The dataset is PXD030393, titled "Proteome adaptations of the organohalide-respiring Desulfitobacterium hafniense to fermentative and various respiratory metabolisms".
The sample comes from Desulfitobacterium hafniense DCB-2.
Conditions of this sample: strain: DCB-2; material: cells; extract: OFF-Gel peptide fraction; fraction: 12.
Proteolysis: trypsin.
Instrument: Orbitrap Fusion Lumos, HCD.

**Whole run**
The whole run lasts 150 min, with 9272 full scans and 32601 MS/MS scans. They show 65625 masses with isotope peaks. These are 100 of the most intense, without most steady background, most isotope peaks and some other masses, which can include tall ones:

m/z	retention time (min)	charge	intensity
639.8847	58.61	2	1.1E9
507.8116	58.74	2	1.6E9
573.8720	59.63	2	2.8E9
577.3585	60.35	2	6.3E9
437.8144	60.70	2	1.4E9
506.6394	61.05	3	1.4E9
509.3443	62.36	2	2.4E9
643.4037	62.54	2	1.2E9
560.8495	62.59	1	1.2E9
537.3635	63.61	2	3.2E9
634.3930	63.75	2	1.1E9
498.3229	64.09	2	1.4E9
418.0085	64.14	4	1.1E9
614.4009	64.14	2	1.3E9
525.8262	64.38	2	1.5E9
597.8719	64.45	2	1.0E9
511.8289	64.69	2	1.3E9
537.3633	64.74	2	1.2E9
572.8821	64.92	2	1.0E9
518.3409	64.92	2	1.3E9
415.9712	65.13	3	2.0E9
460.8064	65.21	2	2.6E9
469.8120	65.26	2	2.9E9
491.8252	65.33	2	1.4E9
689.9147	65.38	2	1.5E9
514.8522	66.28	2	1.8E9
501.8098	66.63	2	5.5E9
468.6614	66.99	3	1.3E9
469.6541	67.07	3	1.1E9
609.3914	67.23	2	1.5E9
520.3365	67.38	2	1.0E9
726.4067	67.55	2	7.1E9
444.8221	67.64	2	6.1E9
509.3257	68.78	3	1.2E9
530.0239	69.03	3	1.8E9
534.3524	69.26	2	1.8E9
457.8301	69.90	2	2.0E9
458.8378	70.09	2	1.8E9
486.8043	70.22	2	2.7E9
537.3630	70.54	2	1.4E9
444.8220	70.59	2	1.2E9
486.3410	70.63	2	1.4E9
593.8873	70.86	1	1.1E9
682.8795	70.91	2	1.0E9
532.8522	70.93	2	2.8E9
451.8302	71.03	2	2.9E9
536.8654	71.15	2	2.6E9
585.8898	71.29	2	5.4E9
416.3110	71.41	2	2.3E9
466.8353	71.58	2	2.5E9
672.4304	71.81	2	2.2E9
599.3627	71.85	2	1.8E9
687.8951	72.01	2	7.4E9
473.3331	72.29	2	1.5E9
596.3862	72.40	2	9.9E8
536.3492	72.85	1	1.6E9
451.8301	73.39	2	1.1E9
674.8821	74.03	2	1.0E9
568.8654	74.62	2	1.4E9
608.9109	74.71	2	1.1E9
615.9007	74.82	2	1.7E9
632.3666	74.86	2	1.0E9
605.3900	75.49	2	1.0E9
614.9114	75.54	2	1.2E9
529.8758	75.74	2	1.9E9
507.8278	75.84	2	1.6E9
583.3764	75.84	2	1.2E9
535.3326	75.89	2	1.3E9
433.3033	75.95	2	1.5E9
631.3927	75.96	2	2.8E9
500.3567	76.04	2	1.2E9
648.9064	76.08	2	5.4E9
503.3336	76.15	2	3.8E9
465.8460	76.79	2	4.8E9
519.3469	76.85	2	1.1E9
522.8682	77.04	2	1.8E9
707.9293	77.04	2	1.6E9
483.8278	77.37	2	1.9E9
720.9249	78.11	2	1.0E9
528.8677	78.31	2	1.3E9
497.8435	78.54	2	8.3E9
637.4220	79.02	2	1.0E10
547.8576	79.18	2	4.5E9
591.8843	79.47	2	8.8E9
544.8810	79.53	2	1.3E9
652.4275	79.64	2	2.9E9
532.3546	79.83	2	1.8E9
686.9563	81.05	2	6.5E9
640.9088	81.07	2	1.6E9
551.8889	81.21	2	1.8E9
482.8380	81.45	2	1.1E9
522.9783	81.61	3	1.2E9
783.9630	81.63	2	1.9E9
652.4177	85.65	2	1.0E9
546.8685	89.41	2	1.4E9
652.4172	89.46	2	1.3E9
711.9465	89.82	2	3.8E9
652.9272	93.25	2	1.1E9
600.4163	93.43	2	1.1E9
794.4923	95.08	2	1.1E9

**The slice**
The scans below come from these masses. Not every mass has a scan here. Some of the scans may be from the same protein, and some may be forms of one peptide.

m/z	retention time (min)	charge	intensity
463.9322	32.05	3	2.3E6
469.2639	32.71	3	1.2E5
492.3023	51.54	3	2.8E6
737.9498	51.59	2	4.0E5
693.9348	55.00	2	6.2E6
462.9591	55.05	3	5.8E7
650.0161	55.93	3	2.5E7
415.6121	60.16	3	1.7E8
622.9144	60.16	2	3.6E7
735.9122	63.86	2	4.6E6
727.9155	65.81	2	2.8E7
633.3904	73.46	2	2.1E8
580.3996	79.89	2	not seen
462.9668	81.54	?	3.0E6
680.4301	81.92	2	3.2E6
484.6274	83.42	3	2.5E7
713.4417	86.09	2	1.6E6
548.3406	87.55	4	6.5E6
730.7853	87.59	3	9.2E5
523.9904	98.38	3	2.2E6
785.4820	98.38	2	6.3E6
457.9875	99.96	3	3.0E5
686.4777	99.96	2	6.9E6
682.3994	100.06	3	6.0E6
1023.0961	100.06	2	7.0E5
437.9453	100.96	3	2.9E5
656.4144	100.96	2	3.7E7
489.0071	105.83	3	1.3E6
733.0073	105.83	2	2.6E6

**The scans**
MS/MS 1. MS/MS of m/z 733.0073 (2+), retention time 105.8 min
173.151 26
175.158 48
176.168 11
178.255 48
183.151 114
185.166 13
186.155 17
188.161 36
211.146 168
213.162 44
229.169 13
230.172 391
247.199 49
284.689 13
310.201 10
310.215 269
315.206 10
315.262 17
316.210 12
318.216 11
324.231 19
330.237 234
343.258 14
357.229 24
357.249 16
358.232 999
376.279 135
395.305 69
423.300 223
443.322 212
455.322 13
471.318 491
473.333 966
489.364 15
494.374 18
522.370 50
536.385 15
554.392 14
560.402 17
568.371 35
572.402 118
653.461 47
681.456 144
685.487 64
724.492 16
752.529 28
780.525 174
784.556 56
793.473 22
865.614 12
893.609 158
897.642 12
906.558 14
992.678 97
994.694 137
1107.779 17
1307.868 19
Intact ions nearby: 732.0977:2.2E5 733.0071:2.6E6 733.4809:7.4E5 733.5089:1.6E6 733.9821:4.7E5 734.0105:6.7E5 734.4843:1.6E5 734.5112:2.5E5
Annotated peaks: 376.279 -> y(1) +K(+229.16) | 473.333 -> y(2) +P | 572.402 -> y(3) +V | 685.487 -> y(4) +L | 784.556 -> y(5) +V | 897.642 -> y(6) +I | 994.694 -> y(7) +P | 1107.779 -> y(8) +I | 554.392 -> y(8)^2 | 358.232 -> b(1) +(+229.16)-Q | 471.318 -> b(2) +I | 568.371 -> b(3) +P | 681.456 -> b(4) +I | 780.525 -> b(5) +V | 893.609 -> b(6) +L | 992.678 -> b(7) +V | 455.322 -> y(2)-H2O | 330.237 -> a(1) | 443.322 -> a(2) | 653.461 -> a(4) | 752.529 -> a(5) | 865.614 -> a(6) | 724.492 -> precursor-NH3^2 | 183.151 -> internal IP-CO | 185.166 -> internal IV-CO | 211.146 -> internal IP | 213.162 -> internal IV | 310.215 -> internal PIV | 324.231 -> internal IPI | 423.300 -> internal IPIV | 522.370 -> internal PIVLV | 230.172 -> intact tag
Peptide candidates:
#1 (+229.16)-QIPIVLVPK(+229.16), near certain, 99%
From: Putative cell wall binding repeat 2-containing protein (Dhaf_4160, B8FTS6)

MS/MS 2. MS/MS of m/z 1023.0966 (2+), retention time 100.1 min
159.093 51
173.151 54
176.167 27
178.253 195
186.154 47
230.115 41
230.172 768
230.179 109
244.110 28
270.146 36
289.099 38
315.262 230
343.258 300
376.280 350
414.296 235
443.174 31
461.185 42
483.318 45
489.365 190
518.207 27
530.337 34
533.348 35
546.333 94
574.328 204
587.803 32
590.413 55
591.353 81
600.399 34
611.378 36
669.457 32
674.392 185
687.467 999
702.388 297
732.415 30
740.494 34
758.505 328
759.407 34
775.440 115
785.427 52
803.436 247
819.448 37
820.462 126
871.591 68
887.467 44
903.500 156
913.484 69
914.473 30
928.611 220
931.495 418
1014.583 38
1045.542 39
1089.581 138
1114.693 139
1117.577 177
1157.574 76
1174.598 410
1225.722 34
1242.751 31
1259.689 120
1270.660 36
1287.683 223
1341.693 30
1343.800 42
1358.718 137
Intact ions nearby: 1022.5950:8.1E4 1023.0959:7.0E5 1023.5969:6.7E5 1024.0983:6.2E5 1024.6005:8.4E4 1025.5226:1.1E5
Annotated peaks: 376.280 -> y(1) +K(+229.16) | 489.365 -> y(2) +L | 590.413 -> y(3) +T | 687.467 -> y(4) +P | 758.505 -> y(5) +A | 871.591 -> y(6) +L | 928.611 -> y(7) +G | 1114.693 -> y(8) +W | 1242.751 -> y(9) +Q | 1343.800 -> y(10) +T | 343.258 -> b(1) +(+229.16)-I | 414.296 -> b(2) +A | 574.328 -> b(3) +C(+57.02) | 702.388 -> b(4) +Q | 803.436 -> b(5) +T | 931.495 -> b(6) +Q | 1117.577 -> b(7) +W | 1174.598 -> b(8) +G | 1287.683 -> b(9) +L | 1358.718 -> b(10) +A | 669.457 -> y(4)-H2O | 740.494 -> y(5)-H2O | 1225.722 -> y(9)-NH3 | 785.427 -> b(5)-H2O | 913.484 -> b(6)-H2O | 914.473 -> b(6)-NH3 | 1157.574 -> b(8)-NH3 | 1270.660 -> b(9)-NH3 | 1341.693 -> b(10)-NH3 | 315.262 -> a(1) | 546.333 -> a(3) | 674.392 -> a(4) | 775.440 -> a(5) | 903.500 -> a(6) | 1089.581 -> a(7) | 1259.689 -> a(9) | 1014.583 -> precursor-NH3^2 | 230.115 -> internal QT | 244.110 -> internal WG | 270.146 -> internal APT | 289.099 -> internal C(+57.02)Q | 461.185 -> internal AC(+57.02)QT | 518.207 -> internal C(+57.02)QTQ | 159.093 -> immonium W | 230.172 -> intact tag
Peptide candidates:
#1 (+229.16)-IAC(+57.02)QTQWGLAPTLK(+229.16), near certain, 99%
From: 4Fe-4S ferredoxin iron-sulfur binding domain protein (Dhaf_1510, B8FP37)

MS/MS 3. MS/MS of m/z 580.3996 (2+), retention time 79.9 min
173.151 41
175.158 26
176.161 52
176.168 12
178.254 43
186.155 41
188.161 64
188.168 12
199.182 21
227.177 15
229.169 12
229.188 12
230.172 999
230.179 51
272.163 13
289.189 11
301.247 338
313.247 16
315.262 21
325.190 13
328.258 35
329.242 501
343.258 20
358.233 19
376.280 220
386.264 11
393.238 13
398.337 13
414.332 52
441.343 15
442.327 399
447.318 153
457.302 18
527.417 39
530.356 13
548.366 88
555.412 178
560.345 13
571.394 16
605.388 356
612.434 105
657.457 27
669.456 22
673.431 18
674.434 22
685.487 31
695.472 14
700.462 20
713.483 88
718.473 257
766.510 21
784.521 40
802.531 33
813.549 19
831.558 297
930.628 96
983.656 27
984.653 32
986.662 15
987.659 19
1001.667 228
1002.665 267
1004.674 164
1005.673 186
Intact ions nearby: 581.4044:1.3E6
Annotated peaks: 376.280 -> y(1) +K(+229.16) | 447.318 -> y(2) +A | 548.366 -> y(3) +T | 605.388 -> y(4) +G | 718.473 -> y(5) +L | 831.558 -> y(6) +L | 329.242 -> b(1) +(+229.16)-V | 442.327 -> b(2) +L | 555.412 -> b(3) +L | 612.434 -> b(4) +G | 713.483 -> b(5) +T | 784.521 -> b(6) +A | 530.356 -> y(3)-H2O | 700.462 -> y(5)-H2O | 813.549 -> y(6)-H2O | 695.472 -> b(5)-H2O | 766.510 -> b(6)-H2O | 301.247 -> a(1) | 414.332 -> a(2) | 527.417 -> a(3) | 685.487 -> a(5) | 571.394 -> precursor-H2O^2 | 199.182 -> internal LL-CO | 227.177 -> internal LL | 272.163 -> internal LGT | 230.172 -> intact tag
Peptide candidates:
#1 (+229.16)-VLLGTAK(+229.16), very likely, 95%
From: Cobalamin B12-binding domain protein (Dhaf_1605, B8FPC9)

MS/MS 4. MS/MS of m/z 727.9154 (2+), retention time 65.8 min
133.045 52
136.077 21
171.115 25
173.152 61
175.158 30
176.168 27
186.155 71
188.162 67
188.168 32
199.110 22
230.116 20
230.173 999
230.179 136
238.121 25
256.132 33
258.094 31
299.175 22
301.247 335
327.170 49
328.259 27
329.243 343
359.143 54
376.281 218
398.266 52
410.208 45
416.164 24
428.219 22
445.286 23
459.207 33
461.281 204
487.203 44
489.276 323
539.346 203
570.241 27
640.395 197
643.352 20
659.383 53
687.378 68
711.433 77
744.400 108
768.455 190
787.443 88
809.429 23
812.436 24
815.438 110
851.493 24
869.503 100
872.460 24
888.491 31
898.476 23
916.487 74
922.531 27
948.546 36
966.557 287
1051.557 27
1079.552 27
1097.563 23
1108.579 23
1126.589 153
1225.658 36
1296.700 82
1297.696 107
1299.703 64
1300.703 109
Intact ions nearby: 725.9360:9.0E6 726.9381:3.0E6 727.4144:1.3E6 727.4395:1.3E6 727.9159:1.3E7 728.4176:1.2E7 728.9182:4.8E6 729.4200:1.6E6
Annotated peaks: 376.281 -> y(1) +K(+229.16) | 539.346 -> y(2) +Y | 640.395 -> y(3) +T | 711.433 -> y(4) +A | 768.455 -> y(5) +G | 869.503 -> y(6) +T | 966.557 -> y(7) +P | 1126.589 -> y(8) +C(+57.02) | 329.243 -> b(1) +(+229.16)-V | 489.276 -> b(2) +C(+57.02) | 687.378 -> b(4) +PT | 744.400 -> b(5) +G | 815.438 -> b(6) +A | 916.487 -> b(7) +T | 1079.552 -> b(8) +Y | 851.493 -> y(6)-H2O | 948.546 -> y(7)-H2O | 1108.579 -> y(8)-H2O | 898.476 -> b(7)-H2O | 301.247 -> a(1) | 461.281 -> a(2) | 659.383 -> a(4) | 787.443 -> a(6) | 888.491 -> a(7) | 1051.557 -> a(8) | 171.115 -> internal PT-CO | 199.110 -> internal PT | 230.116 -> internal TGA | 238.121 -> internal PTG-H2O | 256.132 -> internal PTG | 258.094 -> internal C(+57.02)P | 327.170 -> internal PTGA | 359.143 -> internal C(+57.02)PT | 416.164 -> internal C(+57.02)PTG | 428.219 -> internal PTGAT | 133.045 -> immonium C(cam) | 136.077 -> immonium Y | 230.173 -> intact tag
Peptide candidates:
#1 (+229.16)-VC(+57.02)PTGATYK(+229.16), near certain, 99%
From: 4Fe-4S ferredoxin iron-sulfur binding domain protein (Dhaf_1510, B8FP37)

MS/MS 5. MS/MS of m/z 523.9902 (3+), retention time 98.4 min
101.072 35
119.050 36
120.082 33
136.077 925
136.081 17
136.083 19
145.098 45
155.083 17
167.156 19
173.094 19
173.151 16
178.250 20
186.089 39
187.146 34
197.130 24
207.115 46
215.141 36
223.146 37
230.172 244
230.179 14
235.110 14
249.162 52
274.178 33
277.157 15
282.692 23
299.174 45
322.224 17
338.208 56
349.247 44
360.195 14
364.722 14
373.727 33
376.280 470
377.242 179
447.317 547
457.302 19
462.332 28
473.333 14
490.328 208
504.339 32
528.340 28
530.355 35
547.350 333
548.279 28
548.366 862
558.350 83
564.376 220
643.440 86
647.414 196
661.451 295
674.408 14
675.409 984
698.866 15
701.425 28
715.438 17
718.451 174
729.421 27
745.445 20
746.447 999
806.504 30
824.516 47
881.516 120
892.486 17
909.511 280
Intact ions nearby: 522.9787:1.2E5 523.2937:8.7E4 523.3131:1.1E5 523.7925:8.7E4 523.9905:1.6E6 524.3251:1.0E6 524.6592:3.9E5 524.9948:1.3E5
Annotated peaks: 376.280 -> y(1) +K(+229.16) | 447.317 -> y(2) +A | 548.366 -> y(3) +T | 661.451 -> y(4) +L | 824.516 -> y(5) +Y | 377.242 -> b(1) +(+229.16)-F | 490.328 -> b(2) +L | 547.350 -> b(3) +G | 675.409 -> b(4) +Q | 746.447 -> b(5) +A | 909.511 -> b(6) +Y | 530.355 -> y(3)-H2O | 643.440 -> y(4)-H2O | 322.224 -> y(4)-H2O^2 | 806.504 -> y(5)-H2O | 729.421 -> b(5)-NH3 | 892.486 -> b(6)-NH3 | 349.247 -> a(1) | 462.332 -> a(2) | 647.414 -> a(4) | 718.451 -> a(5) | 881.516 -> a(6) | 145.098 -> internal TA-CO | 155.083 -> internal TA-H2O | 173.094 -> internal TA | 186.089 -> internal GQ | 187.146 -> internal LT-CO | 197.130 -> internal LT-H2O | 207.115 -> internal AY-CO | 215.141 -> internal LT | 235.110 -> internal AY | 249.162 -> internal YL-CO | 277.157 -> internal YL | 299.174 -> internal LGQ | 101.072 -> immonium Q | 120.082 -> immonium F | 136.077 -> immonium Y | 230.172 -> intact tag
Peptide candidates:
#1 (+229.16)-FLGQAYLTAK(+229.16), near certain, 99%
From: Phage protein (Dhaf_2698, B8FWB2)

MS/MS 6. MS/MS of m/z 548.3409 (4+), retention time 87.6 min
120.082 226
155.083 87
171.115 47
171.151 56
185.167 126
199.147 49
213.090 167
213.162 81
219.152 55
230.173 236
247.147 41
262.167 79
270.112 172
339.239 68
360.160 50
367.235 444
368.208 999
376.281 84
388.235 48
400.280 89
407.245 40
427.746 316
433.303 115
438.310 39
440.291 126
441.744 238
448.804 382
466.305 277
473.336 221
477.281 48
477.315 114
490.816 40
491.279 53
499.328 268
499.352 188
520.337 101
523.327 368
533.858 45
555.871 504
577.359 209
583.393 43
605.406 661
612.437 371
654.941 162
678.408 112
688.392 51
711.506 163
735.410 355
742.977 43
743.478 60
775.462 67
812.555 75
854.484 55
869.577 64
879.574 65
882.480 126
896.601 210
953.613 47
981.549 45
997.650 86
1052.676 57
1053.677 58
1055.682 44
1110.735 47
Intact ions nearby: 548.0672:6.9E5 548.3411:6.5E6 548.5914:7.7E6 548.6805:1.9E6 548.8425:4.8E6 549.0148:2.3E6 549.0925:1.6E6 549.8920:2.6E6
Annotated peaks: 376.281 -> y(1) +K(+229.16) | 473.336 -> y(2) +P | 400.280 -> y(5)^2 +GIR | 896.601 -> y(6) +P | 448.804 -> y(6)^2 | 997.650 -> y(7) +T | 499.328 -> y(7)^2 | 1110.735 -> y(8) +I | 555.871 -> y(8)^2 | 605.406 -> y(9)^2 +V | 654.941 -> y(10)^2 +V | 367.235 -> b(1) +(+229.16)-H | 466.305 -> b(2) +V | 523.327 -> b(3) +G | 262.167 -> b(3)^2 | 735.410 -> b(5) +PD | 368.208 -> b(5)^2 | 882.480 -> b(6) +F | 441.744 -> b(6)^2 | 981.549 -> b(7) +V | 491.279 -> b(7)^2 | 879.574 -> y(6)-NH3 | 440.291 -> y(6)-NH3^2 | 490.816 -> y(7)-NH3^2 | 339.239 -> a(1) | 438.310 -> a(2) | 854.484 -> a(6) | 155.083 -> internal GP | 171.115 -> internal GI | 171.151 -> internal VV-CO | 185.167 -> internal VI-CO | 199.147 -> internal VV | 213.090 -> internal PD | 213.162 -> internal VI | 219.152 -> internal FV-CO | 247.147 -> internal FV | 270.112 -> internal GPD | 360.160 -> internal PDF | 120.082 -> immonium F | 230.173 -> intact tag
Peptide candidates:
#1 (+229.16)-HVGPDFVVITPGIRPK(+229.16), near certain, 99%
From: Orotidine 5'-phosphate decarboxylase (pyrF, B8FT07)

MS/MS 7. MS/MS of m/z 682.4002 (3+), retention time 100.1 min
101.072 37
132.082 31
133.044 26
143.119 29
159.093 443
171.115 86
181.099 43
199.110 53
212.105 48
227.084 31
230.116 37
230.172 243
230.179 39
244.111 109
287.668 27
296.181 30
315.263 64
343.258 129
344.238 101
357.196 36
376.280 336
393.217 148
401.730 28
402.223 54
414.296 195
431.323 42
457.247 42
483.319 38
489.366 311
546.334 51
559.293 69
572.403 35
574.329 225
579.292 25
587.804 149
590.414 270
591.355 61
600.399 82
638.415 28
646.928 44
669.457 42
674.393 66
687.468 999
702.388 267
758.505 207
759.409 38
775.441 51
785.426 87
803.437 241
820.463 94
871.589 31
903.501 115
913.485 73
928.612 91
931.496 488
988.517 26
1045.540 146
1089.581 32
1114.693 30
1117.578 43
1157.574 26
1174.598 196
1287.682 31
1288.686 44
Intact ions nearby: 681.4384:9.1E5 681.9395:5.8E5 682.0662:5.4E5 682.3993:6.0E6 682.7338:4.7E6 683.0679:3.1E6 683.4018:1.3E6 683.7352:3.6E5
The same neutral mass as scan 2, in a different charge state and at about the same time. Recurring here: scan 2's y(1), y(2), y(3), y(4), y(5), y(6), y(7) and y(8).
Annotated peaks: 376.280 -> y(1) +K(+229.16) | 489.366 -> y(2) +L | 590.414 -> y(3) +T | 687.468 -> y(4) +P | 344.238 -> y(4)^2 | 758.505 -> y(5) +A | 871.589 -> y(6) +L | 928.612 -> y(7) +G | 1114.693 -> y(8) +W | 343.258 -> b(1) +(+229.16)-I | 414.296 -> b(2) +A | 574.329 -> b(3) +C(+57.02) | 702.388 -> b(4) +Q | 803.437 -> b(5) +T | 931.496 -> b(6) +Q | 1117.578 -> b(7) +W | 1174.598 -> b(8) +G | 1287.682 -> b(9) +L | 572.403 -> y(3)-H2O | 669.457 -> y(4)-H2O | 785.426 -> b(5)-H2O | 913.485 -> b(6)-H2O | 1157.574 -> b(8)-NH3 | 315.263 -> a(1) | 546.334 -> a(3) | 674.393 -> a(4) | 775.441 -> a(5) | 903.501 -> a(6) | 1089.581 -> a(7) | 143.119 -> internal GL-CO | 171.115 -> internal GL | 181.099 -> internal PT-H2O | 199.110 -> internal PT | 212.105 -> internal QT-H2O | 230.116 -> internal QT | 244.111 -> internal WG | 357.196 -> internal WGL | 101.072 -> immonium Q | 133.044 -> immonium C(cam) | 159.093 -> immonium W | 230.172 -> intact tag | 1288.686 -> b(9)+i
Peptide candidates:
#1 (+229.16)-IAC(+57.02)QTQWGLAPTLK(+229.16), near certain, 99%
From: 4Fe-4S ferredoxin iron-sulfur binding domain protein (Dhaf_1510, B8FP37)

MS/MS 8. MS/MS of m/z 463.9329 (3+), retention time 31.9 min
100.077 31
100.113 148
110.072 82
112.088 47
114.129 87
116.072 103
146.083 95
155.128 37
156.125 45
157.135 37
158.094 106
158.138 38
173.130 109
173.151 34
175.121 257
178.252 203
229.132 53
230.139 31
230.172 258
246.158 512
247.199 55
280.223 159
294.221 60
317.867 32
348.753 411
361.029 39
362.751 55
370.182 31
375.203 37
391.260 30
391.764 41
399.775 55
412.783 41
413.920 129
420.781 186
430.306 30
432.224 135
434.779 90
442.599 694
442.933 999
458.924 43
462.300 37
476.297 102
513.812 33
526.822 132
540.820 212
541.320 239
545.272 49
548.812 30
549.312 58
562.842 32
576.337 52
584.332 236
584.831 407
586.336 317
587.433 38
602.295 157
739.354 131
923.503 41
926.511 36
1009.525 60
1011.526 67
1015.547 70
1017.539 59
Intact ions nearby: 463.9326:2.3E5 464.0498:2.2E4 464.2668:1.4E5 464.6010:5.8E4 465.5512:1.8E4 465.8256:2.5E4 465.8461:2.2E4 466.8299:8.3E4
Annotated peaks: 175.121 -> y(1) +R | 246.158 -> y(2) +A | 375.203 -> y(3) +E | 587.433 -> b(1) +(+229.16)-K(+229.16) | 294.221 -> b(1)^2 | 362.751 -> b(2)^2 +H | 391.260 -> b(3)^2 +G | 434.779 -> b(4)^2 +S | 158.094 -> y(1)-NH3 | 229.132 -> y(2)-NH3 | 545.272 -> y(5)-CH4SO | 602.295 -> y(6)-CH4SO | 739.354 -> y(7)-CH4SO | 442.599 -> precursor-CH4SO^3 | 110.072 -> immonium H | 112.088 -> immonium R-NH3 | 230.172 -> intact tag | 442.933 -> precursor-CH4SO^3+i
Peptide candidates:
#1 (+229.16)-K(+229.16)HGSM(+15.99)EAR, near certain, 99%
From: Metal dependent phosphohydrolase (Dhaf_1260, B8G1A2)

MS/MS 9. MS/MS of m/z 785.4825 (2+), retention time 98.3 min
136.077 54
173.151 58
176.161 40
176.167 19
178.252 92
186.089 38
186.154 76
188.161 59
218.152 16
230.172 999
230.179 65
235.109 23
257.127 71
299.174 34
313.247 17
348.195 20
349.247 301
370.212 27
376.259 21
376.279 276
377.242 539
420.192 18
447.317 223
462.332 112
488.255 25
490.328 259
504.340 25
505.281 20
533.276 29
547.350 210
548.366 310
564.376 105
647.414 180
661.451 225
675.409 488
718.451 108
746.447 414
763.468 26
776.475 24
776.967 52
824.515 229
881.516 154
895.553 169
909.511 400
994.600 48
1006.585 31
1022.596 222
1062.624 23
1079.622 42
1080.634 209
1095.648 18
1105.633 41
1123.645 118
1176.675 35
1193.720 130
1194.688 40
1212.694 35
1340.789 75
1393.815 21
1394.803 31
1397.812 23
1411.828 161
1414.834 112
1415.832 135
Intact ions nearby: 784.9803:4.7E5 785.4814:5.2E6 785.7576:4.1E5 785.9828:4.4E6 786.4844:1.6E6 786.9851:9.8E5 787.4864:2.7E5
The same neutral mass as scan 5, at another charge and at about the same time. Recurring here: scan 5's b(4), b(5), b(6), y(1), y(2), y(3), y(4) and y(5).
Annotated peaks: 376.279 -> y(1) +K(+229.16) | 447.317 -> y(2) +A | 548.366 -> y(3) +T | 661.451 -> y(4) +L | 824.515 -> y(5) +Y | 895.553 -> y(6) +A | 1080.634 -> y(8) +GQ | 1193.720 -> y(9) +L | 377.242 -> b(1) +(+229.16)-F | 490.328 -> b(2) +L | 547.350 -> b(3) +G | 675.409 -> b(4) +Q | 746.447 -> b(5) +A | 909.511 -> b(6) +Y | 1022.596 -> b(7) +L | 1123.645 -> b(8) +T | 1194.688 -> b(9) +A | 1006.585 -> y(7)-NH3 | 1062.624 -> y(8)-H2O | 1105.633 -> b(8)-H2O | 1176.675 -> b(9)-H2O | 349.247 -> a(1) | 462.332 -> a(2) | 647.414 -> a(4) | 718.451 -> a(5) | 881.516 -> a(6) | 994.600 -> a(7) | 1095.648 -> a(8) | 776.475 -> precursor-H2O^2 | 776.967 -> precursor-NH3^2 | 186.089 -> internal GQ | 235.109 -> internal AY | 257.127 -> internal GQA | 299.174 -> internal LGQ | 348.195 -> internal AYL | 370.212 -> internal LGQA | 420.192 -> internal GQAY | 136.077 -> immonium Y | 230.172 -> intact tag
Peptide candidates:
#1 (+229.16)-FLGQAYLTAK(+229.16), near certain, 99%
From: Phage protein (Dhaf_2698, B8FWB2)

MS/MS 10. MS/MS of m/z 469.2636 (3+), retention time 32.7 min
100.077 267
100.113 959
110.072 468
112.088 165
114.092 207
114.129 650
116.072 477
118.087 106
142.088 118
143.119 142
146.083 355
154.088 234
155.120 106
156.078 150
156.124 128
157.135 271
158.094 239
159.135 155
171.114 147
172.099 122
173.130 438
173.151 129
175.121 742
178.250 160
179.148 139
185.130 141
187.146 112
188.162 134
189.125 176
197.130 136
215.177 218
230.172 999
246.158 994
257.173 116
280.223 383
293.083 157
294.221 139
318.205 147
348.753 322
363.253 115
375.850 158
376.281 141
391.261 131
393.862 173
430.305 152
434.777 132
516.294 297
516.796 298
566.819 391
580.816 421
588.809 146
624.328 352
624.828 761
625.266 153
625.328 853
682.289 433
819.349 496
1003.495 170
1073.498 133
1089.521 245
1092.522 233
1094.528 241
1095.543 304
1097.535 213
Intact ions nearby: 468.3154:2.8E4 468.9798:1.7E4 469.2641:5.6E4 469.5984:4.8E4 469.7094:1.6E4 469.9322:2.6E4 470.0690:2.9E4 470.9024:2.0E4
Against scan 8, the neutral mass is about 15.99 Da heavier. Recurring here: that scan's b(1)^2, b(3)^2, b(4)^2, y(1) and y(2).
Annotated peaks: 175.121 -> y(1) +R | 246.158 -> y(2) +A | 625.266 -> y(5) +SM(+31.99)E | 682.289 -> y(6) +G | 819.349 -> y(7) +H | 294.221 -> b(1)^2 +(+229.16)-K(+229.16) | 391.261 -> b(3)^2 +HG | 434.777 -> b(4)^2 +S | 516.294 -> b(5)^2 +M(+31.99) | 580.816 -> b(6)^2 +E | 158.094 -> y(1)-NH3 | 110.072 -> immonium H | 112.088 -> immonium R-NH3 | 230.172 -> intact tag | 516.796 -> b(5)^2+i
Peptide candidates:
#1 (+229.16)-K(+229.16)HGSM(+31.99)EAR, very likely, 90%
From: Metal dependent phosphohydrolase (Dhaf_1260, B8G1A2)

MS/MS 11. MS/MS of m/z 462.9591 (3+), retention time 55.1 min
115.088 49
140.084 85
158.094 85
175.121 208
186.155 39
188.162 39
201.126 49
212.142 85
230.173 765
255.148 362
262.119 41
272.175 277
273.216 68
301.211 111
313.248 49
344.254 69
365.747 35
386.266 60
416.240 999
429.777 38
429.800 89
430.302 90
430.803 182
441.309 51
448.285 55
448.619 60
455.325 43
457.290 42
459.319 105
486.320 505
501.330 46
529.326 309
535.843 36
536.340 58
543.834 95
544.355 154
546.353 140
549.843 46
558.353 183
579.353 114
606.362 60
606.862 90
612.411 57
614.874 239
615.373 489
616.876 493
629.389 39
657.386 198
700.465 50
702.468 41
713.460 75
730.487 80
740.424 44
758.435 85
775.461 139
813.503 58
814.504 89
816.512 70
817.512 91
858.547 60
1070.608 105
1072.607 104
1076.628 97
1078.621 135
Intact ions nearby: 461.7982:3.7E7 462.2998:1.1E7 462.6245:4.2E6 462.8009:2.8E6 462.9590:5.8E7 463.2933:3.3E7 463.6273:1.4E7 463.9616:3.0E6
Annotated peaks: 175.121 -> y(1) +R | 272.175 -> y(2) +P | 730.487 -> y(4) +TK(+229.16) | 365.747 -> y(4)^2 | 858.547 -> y(5) +Q | 429.777 -> y(5)^2 | 486.320 -> y(6)^2 +L | 543.834 -> y(7)^2 +D | 301.211 -> b(1) +(+229.16)-A | 416.240 -> b(2) +D | 529.326 -> b(3) +L | 657.386 -> b(4) +Q | 758.435 -> b(5) +T | 558.353 -> b(6)^2 +K(+229.16) | 158.094 -> y(1)-NH3 | 255.148 -> y(2)-NH3 | 612.411 -> y(3)-NH3 | 713.460 -> y(4)-NH3 | 740.424 -> b(5)-H2O | 549.843 -> b(6)-NH3^2 | 273.216 -> a(1) | 501.330 -> a(3) | 629.389 -> a(4) | 441.309 -> internal TK(+229.16)-H2O | 455.325 -> internal K(+229.16)P | 459.319 -> internal TK(+229.16) | 700.465 -> internal LQTK(+229.16) | 230.173 -> intact tag
Peptide candidates:
#1 (+229.16)-ADLQTK(+229.16)PR, near certain, 99%
From: 4Fe-4S ferredoxin iron-sulfur binding domain protein (Dhaf_1510, B8FP37)

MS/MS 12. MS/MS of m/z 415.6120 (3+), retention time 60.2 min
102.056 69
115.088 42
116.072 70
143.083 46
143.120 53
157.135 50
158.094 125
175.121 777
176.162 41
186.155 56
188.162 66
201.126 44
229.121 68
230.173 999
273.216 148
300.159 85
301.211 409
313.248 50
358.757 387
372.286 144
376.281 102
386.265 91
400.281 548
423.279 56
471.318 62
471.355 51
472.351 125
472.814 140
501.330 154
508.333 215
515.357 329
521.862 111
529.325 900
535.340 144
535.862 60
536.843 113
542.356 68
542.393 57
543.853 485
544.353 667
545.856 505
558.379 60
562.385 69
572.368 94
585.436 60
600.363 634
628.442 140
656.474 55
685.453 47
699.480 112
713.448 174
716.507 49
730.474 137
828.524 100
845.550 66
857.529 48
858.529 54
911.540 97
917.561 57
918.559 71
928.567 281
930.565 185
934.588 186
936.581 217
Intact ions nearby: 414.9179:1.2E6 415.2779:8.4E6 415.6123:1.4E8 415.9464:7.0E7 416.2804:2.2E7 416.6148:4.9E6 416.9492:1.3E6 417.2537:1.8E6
Annotated peaks: 175.121 -> y(1) +R | 716.507 -> y(4) +ALK(+229.16) | 358.757 -> y(4)^2 | 845.550 -> y(5) +E | 423.279 -> y(5)^2 | 472.814 -> y(6)^2 +V | 301.211 -> b(1) +(+229.16)-A | 400.281 -> b(2) +V | 529.325 -> b(3) +E | 600.363 -> b(4) +A | 713.448 -> b(5) +L | 535.862 -> b(6)^2 +K(+229.16) | 158.094 -> y(1)-NH3 | 515.357 -> y(2)-NH3 | 628.442 -> y(3)-NH3 | 699.480 -> y(4)-NH3 | 828.524 -> y(5)-NH3 | 273.216 -> a(1) | 372.286 -> a(2) | 501.330 -> a(3) | 572.368 -> a(4) | 685.453 -> a(5) | 201.126 -> internal VE-CO | 229.121 -> internal VE | 300.159 -> internal VEA | 471.355 -> internal LK(+229.16) | 542.393 -> internal ALK(+229.16) | 102.056 -> immonium E | 230.173 -> intact tag
Peptide candidates:
#1 (+229.16)-AVEALK(+229.16)R, near certain, 99%
From: Ribosome-recycling factor (frr, B8FRG2)

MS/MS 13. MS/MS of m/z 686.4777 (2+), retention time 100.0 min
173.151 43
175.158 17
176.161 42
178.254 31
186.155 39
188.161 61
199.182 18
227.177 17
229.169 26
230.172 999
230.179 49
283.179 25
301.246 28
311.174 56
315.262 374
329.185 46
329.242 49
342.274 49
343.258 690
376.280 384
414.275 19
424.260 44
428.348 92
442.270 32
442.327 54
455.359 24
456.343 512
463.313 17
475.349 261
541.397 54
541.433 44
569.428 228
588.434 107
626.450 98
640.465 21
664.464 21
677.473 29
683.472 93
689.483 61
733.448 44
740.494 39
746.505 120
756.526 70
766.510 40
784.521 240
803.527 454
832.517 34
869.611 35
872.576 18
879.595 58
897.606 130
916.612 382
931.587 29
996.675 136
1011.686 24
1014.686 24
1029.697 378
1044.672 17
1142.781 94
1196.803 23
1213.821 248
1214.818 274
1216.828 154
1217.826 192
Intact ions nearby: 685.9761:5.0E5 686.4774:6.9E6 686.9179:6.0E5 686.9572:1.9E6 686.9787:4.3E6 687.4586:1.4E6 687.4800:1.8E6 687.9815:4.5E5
Annotated peaks: 376.280 -> y(1) +K(+229.16) | 475.349 -> y(2) +V | 588.434 -> y(3) +I | 689.483 -> y(4) +T | 746.505 -> y(5) +G | 803.527 -> y(6) +G | 916.612 -> y(7) +L | 1029.697 -> y(8) +I | 343.258 -> b(1) +(+229.16)-I | 456.343 -> b(2) +I | 569.428 -> b(3) +L | 626.450 -> b(4) +G | 683.472 -> b(5) +G | 784.521 -> b(6) +T | 897.606 -> b(7) +I | 996.675 -> b(8) +V | 1011.686 -> y(8)-H2O | 766.510 -> b(6)-H2O | 879.595 -> b(7)-H2O | 315.262 -> a(1) | 428.348 -> a(2) | 541.433 -> a(3) | 756.526 -> a(6) | 869.611 -> a(7) | 677.473 -> precursor-H2O^2 | 199.182 -> internal IL-CO | 227.177 -> internal IL | 329.185 -> internal LGGT | 230.172 -> intact tag
Peptide candidates:
#1 (+229.16)-IILGGTIVK(+229.16), near certain, 99%
From: Cobalamin B12-binding domain protein (Dhaf_1605, B8FPC9)
Likely also present: (+229.16)-VIVVGAAASK(+229.16) [z=2] - 442.327 -> b(2) | 463.313 -> y(2) | 541.397 -> b(3) | 640.465 -> b(4) | 733.448 -> y(6) | 832.517 -> y(7) | 931.587 -> y(8) | 1044.672 -> y(9)

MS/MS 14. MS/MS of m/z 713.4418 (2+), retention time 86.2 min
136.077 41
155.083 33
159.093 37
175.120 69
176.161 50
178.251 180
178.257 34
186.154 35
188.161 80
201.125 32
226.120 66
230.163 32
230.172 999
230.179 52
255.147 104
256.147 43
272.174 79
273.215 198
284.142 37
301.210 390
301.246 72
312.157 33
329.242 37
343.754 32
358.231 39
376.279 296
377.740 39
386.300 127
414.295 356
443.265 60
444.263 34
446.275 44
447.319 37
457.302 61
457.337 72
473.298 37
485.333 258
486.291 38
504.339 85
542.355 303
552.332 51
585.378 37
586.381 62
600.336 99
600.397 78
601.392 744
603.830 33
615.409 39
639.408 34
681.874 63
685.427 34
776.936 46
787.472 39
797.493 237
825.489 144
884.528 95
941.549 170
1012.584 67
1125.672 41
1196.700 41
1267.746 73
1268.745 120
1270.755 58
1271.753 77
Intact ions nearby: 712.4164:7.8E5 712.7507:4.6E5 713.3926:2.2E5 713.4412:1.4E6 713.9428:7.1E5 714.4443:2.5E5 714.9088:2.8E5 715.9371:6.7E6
Annotated peaks: 376.279 -> y(1) +K(+229.16) | 504.339 -> y(2) +Q | 601.392 -> y(3) +P | 787.472 -> y(4) +W | 884.528 -> y(5) +P | 941.549 -> y(6) +G | 1012.584 -> y(7) +A | 1125.672 -> y(8) +L | 301.210 -> b(1) +(+229.16)-A | 414.295 -> b(2) +L | 485.333 -> b(3) +A | 542.355 -> b(4) +G | 639.408 -> b(5) +P | 825.489 -> b(6) +W | 273.215 -> a(1) | 386.300 -> a(2) | 457.337 -> a(3) | 797.493 -> a(6) | 155.083 -> internal GP | 226.120 -> internal PQ | 256.147 -> internal PW-CO | 284.142 -> internal PW | 159.093 -> immonium W | 230.172 -> intact tag
Peptide candidates:
#1 (+229.16)-ALAGPWPQK(+229.16), near certain, 99%
From: Carbamoyltransferase (Dhaf_3636, B8FQW6)

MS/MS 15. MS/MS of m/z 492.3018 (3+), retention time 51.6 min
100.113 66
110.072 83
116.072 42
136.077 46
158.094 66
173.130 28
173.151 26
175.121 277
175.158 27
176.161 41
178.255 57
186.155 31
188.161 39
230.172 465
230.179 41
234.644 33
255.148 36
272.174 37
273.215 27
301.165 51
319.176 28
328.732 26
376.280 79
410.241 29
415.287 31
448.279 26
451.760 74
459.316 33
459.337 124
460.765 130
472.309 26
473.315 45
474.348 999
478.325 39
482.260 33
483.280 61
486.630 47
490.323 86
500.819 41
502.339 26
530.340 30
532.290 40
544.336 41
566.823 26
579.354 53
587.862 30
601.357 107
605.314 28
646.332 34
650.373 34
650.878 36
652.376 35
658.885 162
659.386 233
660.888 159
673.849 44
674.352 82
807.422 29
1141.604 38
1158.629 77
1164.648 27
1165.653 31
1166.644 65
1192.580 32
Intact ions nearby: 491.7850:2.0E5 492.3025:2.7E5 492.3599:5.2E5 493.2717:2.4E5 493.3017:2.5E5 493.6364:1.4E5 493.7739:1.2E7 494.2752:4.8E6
Annotated peaks: 175.121 -> y(1) +R | 532.290 -> y(5) | 646.332 -> y(6) +N | 566.823 -> y(8)^2 +K(+229.16)E | 415.287 -> b(3)^2 +(+229.16)-LK(+229.16)E | 472.309 -> b(4)^2 +N | 500.819 -> b(5)^2 +G | 544.336 -> b(6)^2 +S | 601.357 -> b(7)^2 +N | 158.094 -> y(1)-NH3 | 486.630 -> precursor-NH3^3 | 230.172 -> intact tag
Peptide candidates:
#1 (+229.16)-LK(+229.16)ENGSNVR, near certain, 99%
From: Xanthine/uracil/vitamin C permease (Dhaf_4073, B8FT66)

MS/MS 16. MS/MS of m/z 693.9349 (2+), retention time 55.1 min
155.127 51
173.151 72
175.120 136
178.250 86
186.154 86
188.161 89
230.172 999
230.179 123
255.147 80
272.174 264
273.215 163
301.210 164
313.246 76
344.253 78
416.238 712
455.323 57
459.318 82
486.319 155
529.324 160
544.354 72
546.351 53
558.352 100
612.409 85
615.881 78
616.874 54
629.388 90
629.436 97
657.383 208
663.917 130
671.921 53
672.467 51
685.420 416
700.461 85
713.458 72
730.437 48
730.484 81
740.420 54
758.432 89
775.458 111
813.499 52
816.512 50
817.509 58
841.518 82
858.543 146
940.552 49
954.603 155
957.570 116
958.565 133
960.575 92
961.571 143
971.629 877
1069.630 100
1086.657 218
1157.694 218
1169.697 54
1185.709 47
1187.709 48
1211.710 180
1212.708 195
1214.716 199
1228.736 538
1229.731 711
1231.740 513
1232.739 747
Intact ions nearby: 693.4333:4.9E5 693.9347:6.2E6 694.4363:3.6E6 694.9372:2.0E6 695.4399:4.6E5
Same neutral mass as scan 11, in a different charge state and at about the same time. The peaks in common include that scan's b(4), b(5), b(6)^2, y(1), y(2), y(4), y(5) and y(6)^2.
Annotated peaks: 175.120 -> y(1) +R | 272.174 -> y(2) +P | 629.436 -> y(3) +K(+229.16) | 730.484 -> y(4) +T | 858.543 -> y(5) +Q | 971.629 -> y(6) +L | 486.319 -> y(6)^2 | 1086.657 -> y(7) +D | 301.210 -> b(1) +(+229.16)-A | 416.238 -> b(2) +D | 529.324 -> b(3) +L | 657.383 -> b(4) +Q | 758.432 -> b(5) +T | 558.352 -> b(6)^2 +K(+229.16) | 255.147 -> y(2)-NH3 | 612.409 -> y(3)-NH3 | 713.458 -> y(4)-NH3 | 841.518 -> y(5)-NH3 | 954.603 -> y(6)-NH3 | 1069.630 -> y(7)-NH3 | 740.420 -> b(5)-H2O | 273.215 -> a(1) | 629.388 -> a(4) | 730.437 -> a(5) | 685.420 -> precursor-NH3^2 | 455.323 -> internal K(+229.16)P | 459.318 -> internal TK(+229.16) | 700.461 -> internal LQTK(+229.16) | 230.172 -> intact tag
Peptide candidates:
#1 (+229.16)-ADLQTK(+229.16)PR, near certain, 99%
From: 4Fe-4S ferredoxin iron-sulfur binding domain protein (Dhaf_1510, B8FP37)

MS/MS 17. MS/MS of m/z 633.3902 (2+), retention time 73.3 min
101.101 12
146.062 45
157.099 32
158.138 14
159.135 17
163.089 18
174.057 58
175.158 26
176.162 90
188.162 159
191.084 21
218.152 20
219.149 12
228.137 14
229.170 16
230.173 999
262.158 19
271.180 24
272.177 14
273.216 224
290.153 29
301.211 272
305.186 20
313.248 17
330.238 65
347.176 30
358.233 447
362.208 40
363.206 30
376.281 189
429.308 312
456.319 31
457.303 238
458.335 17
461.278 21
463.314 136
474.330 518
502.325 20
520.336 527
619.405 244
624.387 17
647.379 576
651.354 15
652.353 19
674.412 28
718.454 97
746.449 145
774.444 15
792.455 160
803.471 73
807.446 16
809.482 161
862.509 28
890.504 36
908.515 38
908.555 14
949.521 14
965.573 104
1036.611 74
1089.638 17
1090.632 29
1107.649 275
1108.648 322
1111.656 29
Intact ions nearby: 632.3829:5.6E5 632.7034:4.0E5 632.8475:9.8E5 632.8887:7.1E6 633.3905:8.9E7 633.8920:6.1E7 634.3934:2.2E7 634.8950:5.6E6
Annotated peaks: none made
Peptide candidates: none found

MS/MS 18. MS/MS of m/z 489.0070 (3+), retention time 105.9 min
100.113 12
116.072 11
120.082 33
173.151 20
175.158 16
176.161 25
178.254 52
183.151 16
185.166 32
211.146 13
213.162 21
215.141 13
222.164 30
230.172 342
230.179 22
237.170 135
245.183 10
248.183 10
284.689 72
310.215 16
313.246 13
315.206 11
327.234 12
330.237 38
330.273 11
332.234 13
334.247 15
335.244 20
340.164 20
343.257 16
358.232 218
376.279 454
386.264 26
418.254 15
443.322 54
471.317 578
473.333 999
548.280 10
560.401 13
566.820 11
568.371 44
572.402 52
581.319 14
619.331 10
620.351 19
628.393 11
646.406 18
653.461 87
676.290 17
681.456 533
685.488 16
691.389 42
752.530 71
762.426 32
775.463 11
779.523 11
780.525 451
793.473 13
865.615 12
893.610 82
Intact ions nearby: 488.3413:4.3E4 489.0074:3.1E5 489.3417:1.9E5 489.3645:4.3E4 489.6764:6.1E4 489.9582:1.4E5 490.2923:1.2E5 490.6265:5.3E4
Same neutral mass as scan 1, at another charge and at about the same time. The peaks in common include scan 1's b(3), b(4), b(5), b(6), y(1), y(2), y(3) and y(4).
Annotated peaks: 376.279 -> y(1) +K(+229.16) | 473.333 -> y(2) +P | 237.170 -> y(2)^2 | 572.402 -> y(3) +V | 685.488 -> y(4) +L | 332.234 -> y(7)^3 +PIV | 358.232 -> b(1) +(+229.16)-Q | 471.317 -> b(2) +I | 568.371 -> b(3) +P | 681.456 -> b(4) +I | 780.525 -> b(5) +V | 893.610 -> b(6) +L | 330.237 -> a(1) | 443.322 -> a(2) | 653.461 -> a(4) | 752.530 -> a(5) | 865.615 -> a(6) | 183.151 -> internal IP-CO | 185.166 -> internal IV-CO | 211.146 -> internal IP | 213.162 -> internal IV | 310.215 -> internal PIV | 230.172 -> intact tag
Peptide candidates:
#1 (+229.16)-QIPIVLVPK(+229.16), near certain, 99%
From: Putative cell wall binding repeat 2-containing protein (Dhaf_4160, B8FTS6)

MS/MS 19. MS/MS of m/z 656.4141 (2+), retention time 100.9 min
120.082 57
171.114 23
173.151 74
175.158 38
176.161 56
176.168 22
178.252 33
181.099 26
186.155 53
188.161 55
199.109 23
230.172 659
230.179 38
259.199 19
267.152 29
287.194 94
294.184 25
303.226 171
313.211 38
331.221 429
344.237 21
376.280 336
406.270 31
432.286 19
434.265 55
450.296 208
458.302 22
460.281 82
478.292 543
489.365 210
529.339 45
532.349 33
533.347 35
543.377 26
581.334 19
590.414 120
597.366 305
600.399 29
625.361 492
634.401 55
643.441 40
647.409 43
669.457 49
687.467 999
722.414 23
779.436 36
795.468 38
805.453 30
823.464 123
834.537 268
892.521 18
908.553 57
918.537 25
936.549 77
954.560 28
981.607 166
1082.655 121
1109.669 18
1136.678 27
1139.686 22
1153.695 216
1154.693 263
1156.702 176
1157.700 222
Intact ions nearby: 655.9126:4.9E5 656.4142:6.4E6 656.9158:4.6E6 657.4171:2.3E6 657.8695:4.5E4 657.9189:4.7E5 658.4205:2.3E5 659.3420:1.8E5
Annotated peaks: 376.280 -> y(1) +K(+229.16) | 489.365 -> y(2) +L | 590.414 -> y(3) +T | 687.467 -> y(4) +P | 344.237 -> y(4)^2 | 834.537 -> y(5) +F | 981.607 -> y(6) +F | 331.221 -> b(1) +(+229.16)-T | 478.292 -> b(2) +F | 625.361 -> b(3) +F | 722.414 -> b(4) +P | 823.464 -> b(5) +T | 936.549 -> b(6) +L | 669.457 -> y(4)-H2O | 460.281 -> b(2)-H2O | 805.453 -> b(5)-H2O | 918.537 -> b(6)-H2O | 303.226 -> a(1) | 450.296 -> a(2) | 597.366 -> a(3) | 795.468 -> a(5) | 908.553 -> a(6) | 647.409 -> precursor-H2O^2 | 171.114 -> internal PT-CO | 181.099 -> internal PT-H2O | 199.109 -> internal PT | 120.082 -> immonium F | 230.172 -> intact tag
Peptide candidates:
#1 (+229.16)-TFFPTLK(+229.16), near certain, 99%
From: isochorismate synthase (Dhaf_0469, B8FTY7)

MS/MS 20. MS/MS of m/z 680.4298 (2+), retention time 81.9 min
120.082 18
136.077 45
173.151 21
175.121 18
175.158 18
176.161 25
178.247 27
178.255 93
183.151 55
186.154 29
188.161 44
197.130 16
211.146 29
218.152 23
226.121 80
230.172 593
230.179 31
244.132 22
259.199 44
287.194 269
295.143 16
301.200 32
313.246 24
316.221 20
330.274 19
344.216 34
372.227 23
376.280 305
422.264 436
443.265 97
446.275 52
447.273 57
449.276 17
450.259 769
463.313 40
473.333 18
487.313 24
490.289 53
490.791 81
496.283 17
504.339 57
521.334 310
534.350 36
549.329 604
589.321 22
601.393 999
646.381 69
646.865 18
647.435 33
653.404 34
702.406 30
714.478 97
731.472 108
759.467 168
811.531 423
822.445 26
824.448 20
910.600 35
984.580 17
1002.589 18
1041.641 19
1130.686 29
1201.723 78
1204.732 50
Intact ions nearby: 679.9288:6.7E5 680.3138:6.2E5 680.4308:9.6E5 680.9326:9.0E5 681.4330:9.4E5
Annotated peaks: 376.280 -> y(1) +K(+229.16) | 504.339 -> y(2) +Q | 601.393 -> y(3) +P | 714.478 -> y(4) +L | 811.531 -> y(5) +P | 910.600 -> y(6) +V | 287.194 -> b(1) +(+229.16)-G | 450.259 -> b(2) +Y | 549.329 -> b(3) +V | 646.381 -> b(4) +P | 759.467 -> b(5) +L | 984.580 -> b(7) +PQ | 487.313 -> y(2)-NH3 | 259.199 -> a(1) | 422.264 -> a(2) | 521.334 -> a(3) | 731.472 -> a(5) | 183.151 -> internal PL-CO | 197.130 -> internal VP | 211.146 -> internal PL | 226.121 -> internal PQ | 136.077 -> immonium Y | 230.172 -> intact tag
Peptide candidates:
#1 (+229.16)-GYVPLPQK(+229.16), near certain, 99%
From: Carbamoyltransferase (Dhaf_3636, B8FQW6)

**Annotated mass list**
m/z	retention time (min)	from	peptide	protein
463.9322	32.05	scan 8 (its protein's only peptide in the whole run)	(+229.16)-K(+229.16)HGSM(+15.99)EAR	Metal dependent phosphohydrolase (B8G1A2) (rests on one peptide)
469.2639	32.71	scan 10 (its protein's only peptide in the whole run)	(+229.16)-K(+229.16)HGSM(+31.99)EAR	Metal dependent phosphohydrolase (B8G1A2) (rests on one peptide)
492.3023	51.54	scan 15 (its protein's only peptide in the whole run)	(+229.16)-LK(+229.16)ENGSNVR	Xanthine/uracil/vitamin C permease (B8FT66) (rests on one peptide)
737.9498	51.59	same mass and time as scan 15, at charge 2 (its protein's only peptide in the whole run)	(+229.16)-LK(+229.16)ENGSNVR	Xanthine/uracil/vitamin C permease (B8FT66) (rests on one peptide)
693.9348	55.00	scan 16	(+229.16)-ADLQTK(+229.16)PR	4Fe-4S ferredoxin iron-sulfur binding domain protein (B8FP37)
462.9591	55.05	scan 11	(+229.16)-ADLQTK(+229.16)PR	4Fe-4S ferredoxin iron-sulfur binding domain protein (B8FP37)
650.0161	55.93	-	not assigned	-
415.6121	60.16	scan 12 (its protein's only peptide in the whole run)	(+229.16)-AVEALK(+229.16)R	frr (rests on one peptide)
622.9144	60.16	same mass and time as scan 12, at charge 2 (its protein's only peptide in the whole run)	(+229.16)-AVEALK(+229.16)R	frr (rests on one peptide)
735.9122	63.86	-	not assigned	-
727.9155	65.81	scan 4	(+229.16)-VC(+57.02)PTGATYK(+229.16)	4Fe-4S ferredoxin iron-sulfur binding domain protein (B8FP37)
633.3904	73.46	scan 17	not assigned	-
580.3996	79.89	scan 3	(+229.16)-VLLGTAK(+229.16)	Cobalamin B12-binding domain protein (B8FPC9)
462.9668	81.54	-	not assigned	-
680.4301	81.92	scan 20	(+229.16)-GYVPLPQK(+229.16)	Carbamoyltransferase (B8FQW6)
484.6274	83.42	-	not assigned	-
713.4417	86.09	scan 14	(+229.16)-ALAGPWPQK(+229.16)	Carbamoyltransferase (B8FQW6)
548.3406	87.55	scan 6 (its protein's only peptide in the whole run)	(+229.16)-HVGPDFVVITPGIRPK(+229.16)	pyrF (rests on one peptide)
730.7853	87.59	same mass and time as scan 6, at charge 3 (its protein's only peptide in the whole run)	(+229.16)-HVGPDFVVITPGIRPK(+229.16)	pyrF (rests on one peptide)
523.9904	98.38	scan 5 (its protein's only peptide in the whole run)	(+229.16)-FLGQAYLTAK(+229.16)	Phage protein (B8FWB2) (rests on one peptide)
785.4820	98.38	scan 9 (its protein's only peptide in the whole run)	(+229.16)-FLGQAYLTAK(+229.16)	Phage protein (B8FWB2) (rests on one peptide)
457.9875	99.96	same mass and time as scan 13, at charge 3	(+229.16)-IILGGTIVK(+229.16)	Cobalamin B12-binding domain protein (B8FPC9)
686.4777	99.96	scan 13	(+229.16)-IILGGTIVK(+229.16)	Cobalamin B12-binding domain protein (B8FPC9)
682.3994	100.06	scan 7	(+229.16)-IAC(+57.02)QTQWGLAPTLK(+229.16)	4Fe-4S ferredoxin iron-sulfur binding domain protein (B8FP37)
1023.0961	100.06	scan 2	(+229.16)-IAC(+57.02)QTQWGLAPTLK(+229.16)	4Fe-4S ferredoxin iron-sulfur binding domain protein (B8FP37)
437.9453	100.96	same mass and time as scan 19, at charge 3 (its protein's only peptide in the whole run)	(+229.16)-TFFPTLK(+229.16)	isochorismate synthase (B8FTY7) (rests on one peptide)
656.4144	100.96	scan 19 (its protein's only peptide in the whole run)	(+229.16)-TFFPTLK(+229.16)	isochorismate synthase (B8FTY7) (rests on one peptide)
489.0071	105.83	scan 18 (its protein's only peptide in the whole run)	(+229.16)-QIPIVLVPK(+229.16)	Putative cell wall binding repeat 2-containing protein (B8FTS6) (rests on one peptide)
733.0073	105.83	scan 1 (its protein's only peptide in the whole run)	(+229.16)-QIPIVLVPK(+229.16)	Putative cell wall binding repeat 2-containing protein (B8FTS6) (rests on one peptide)

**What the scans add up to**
- Scans 2, 4, 7, 11 and 16: 3 peptides of 4Fe-4S ferredoxin iron-sulfur binding domain protein (Dhaf_1510, B8FP37). These scans cover residues 21-34, 69-77 and 166-173 of its 182 residues.
- Scans 3 and 13: 2 peptides of Cobalamin B12-binding domain protein (Dhaf_1605, B8FPC9). These scans cover residues 93-99 and 176-184 of its 212 residues.
- Scans 14 and 20: 2 peptides of Carbamoyltransferase (Dhaf_3636, B8FQW6). These scans cover residues 380-387 and 465-473 of its 758 residues.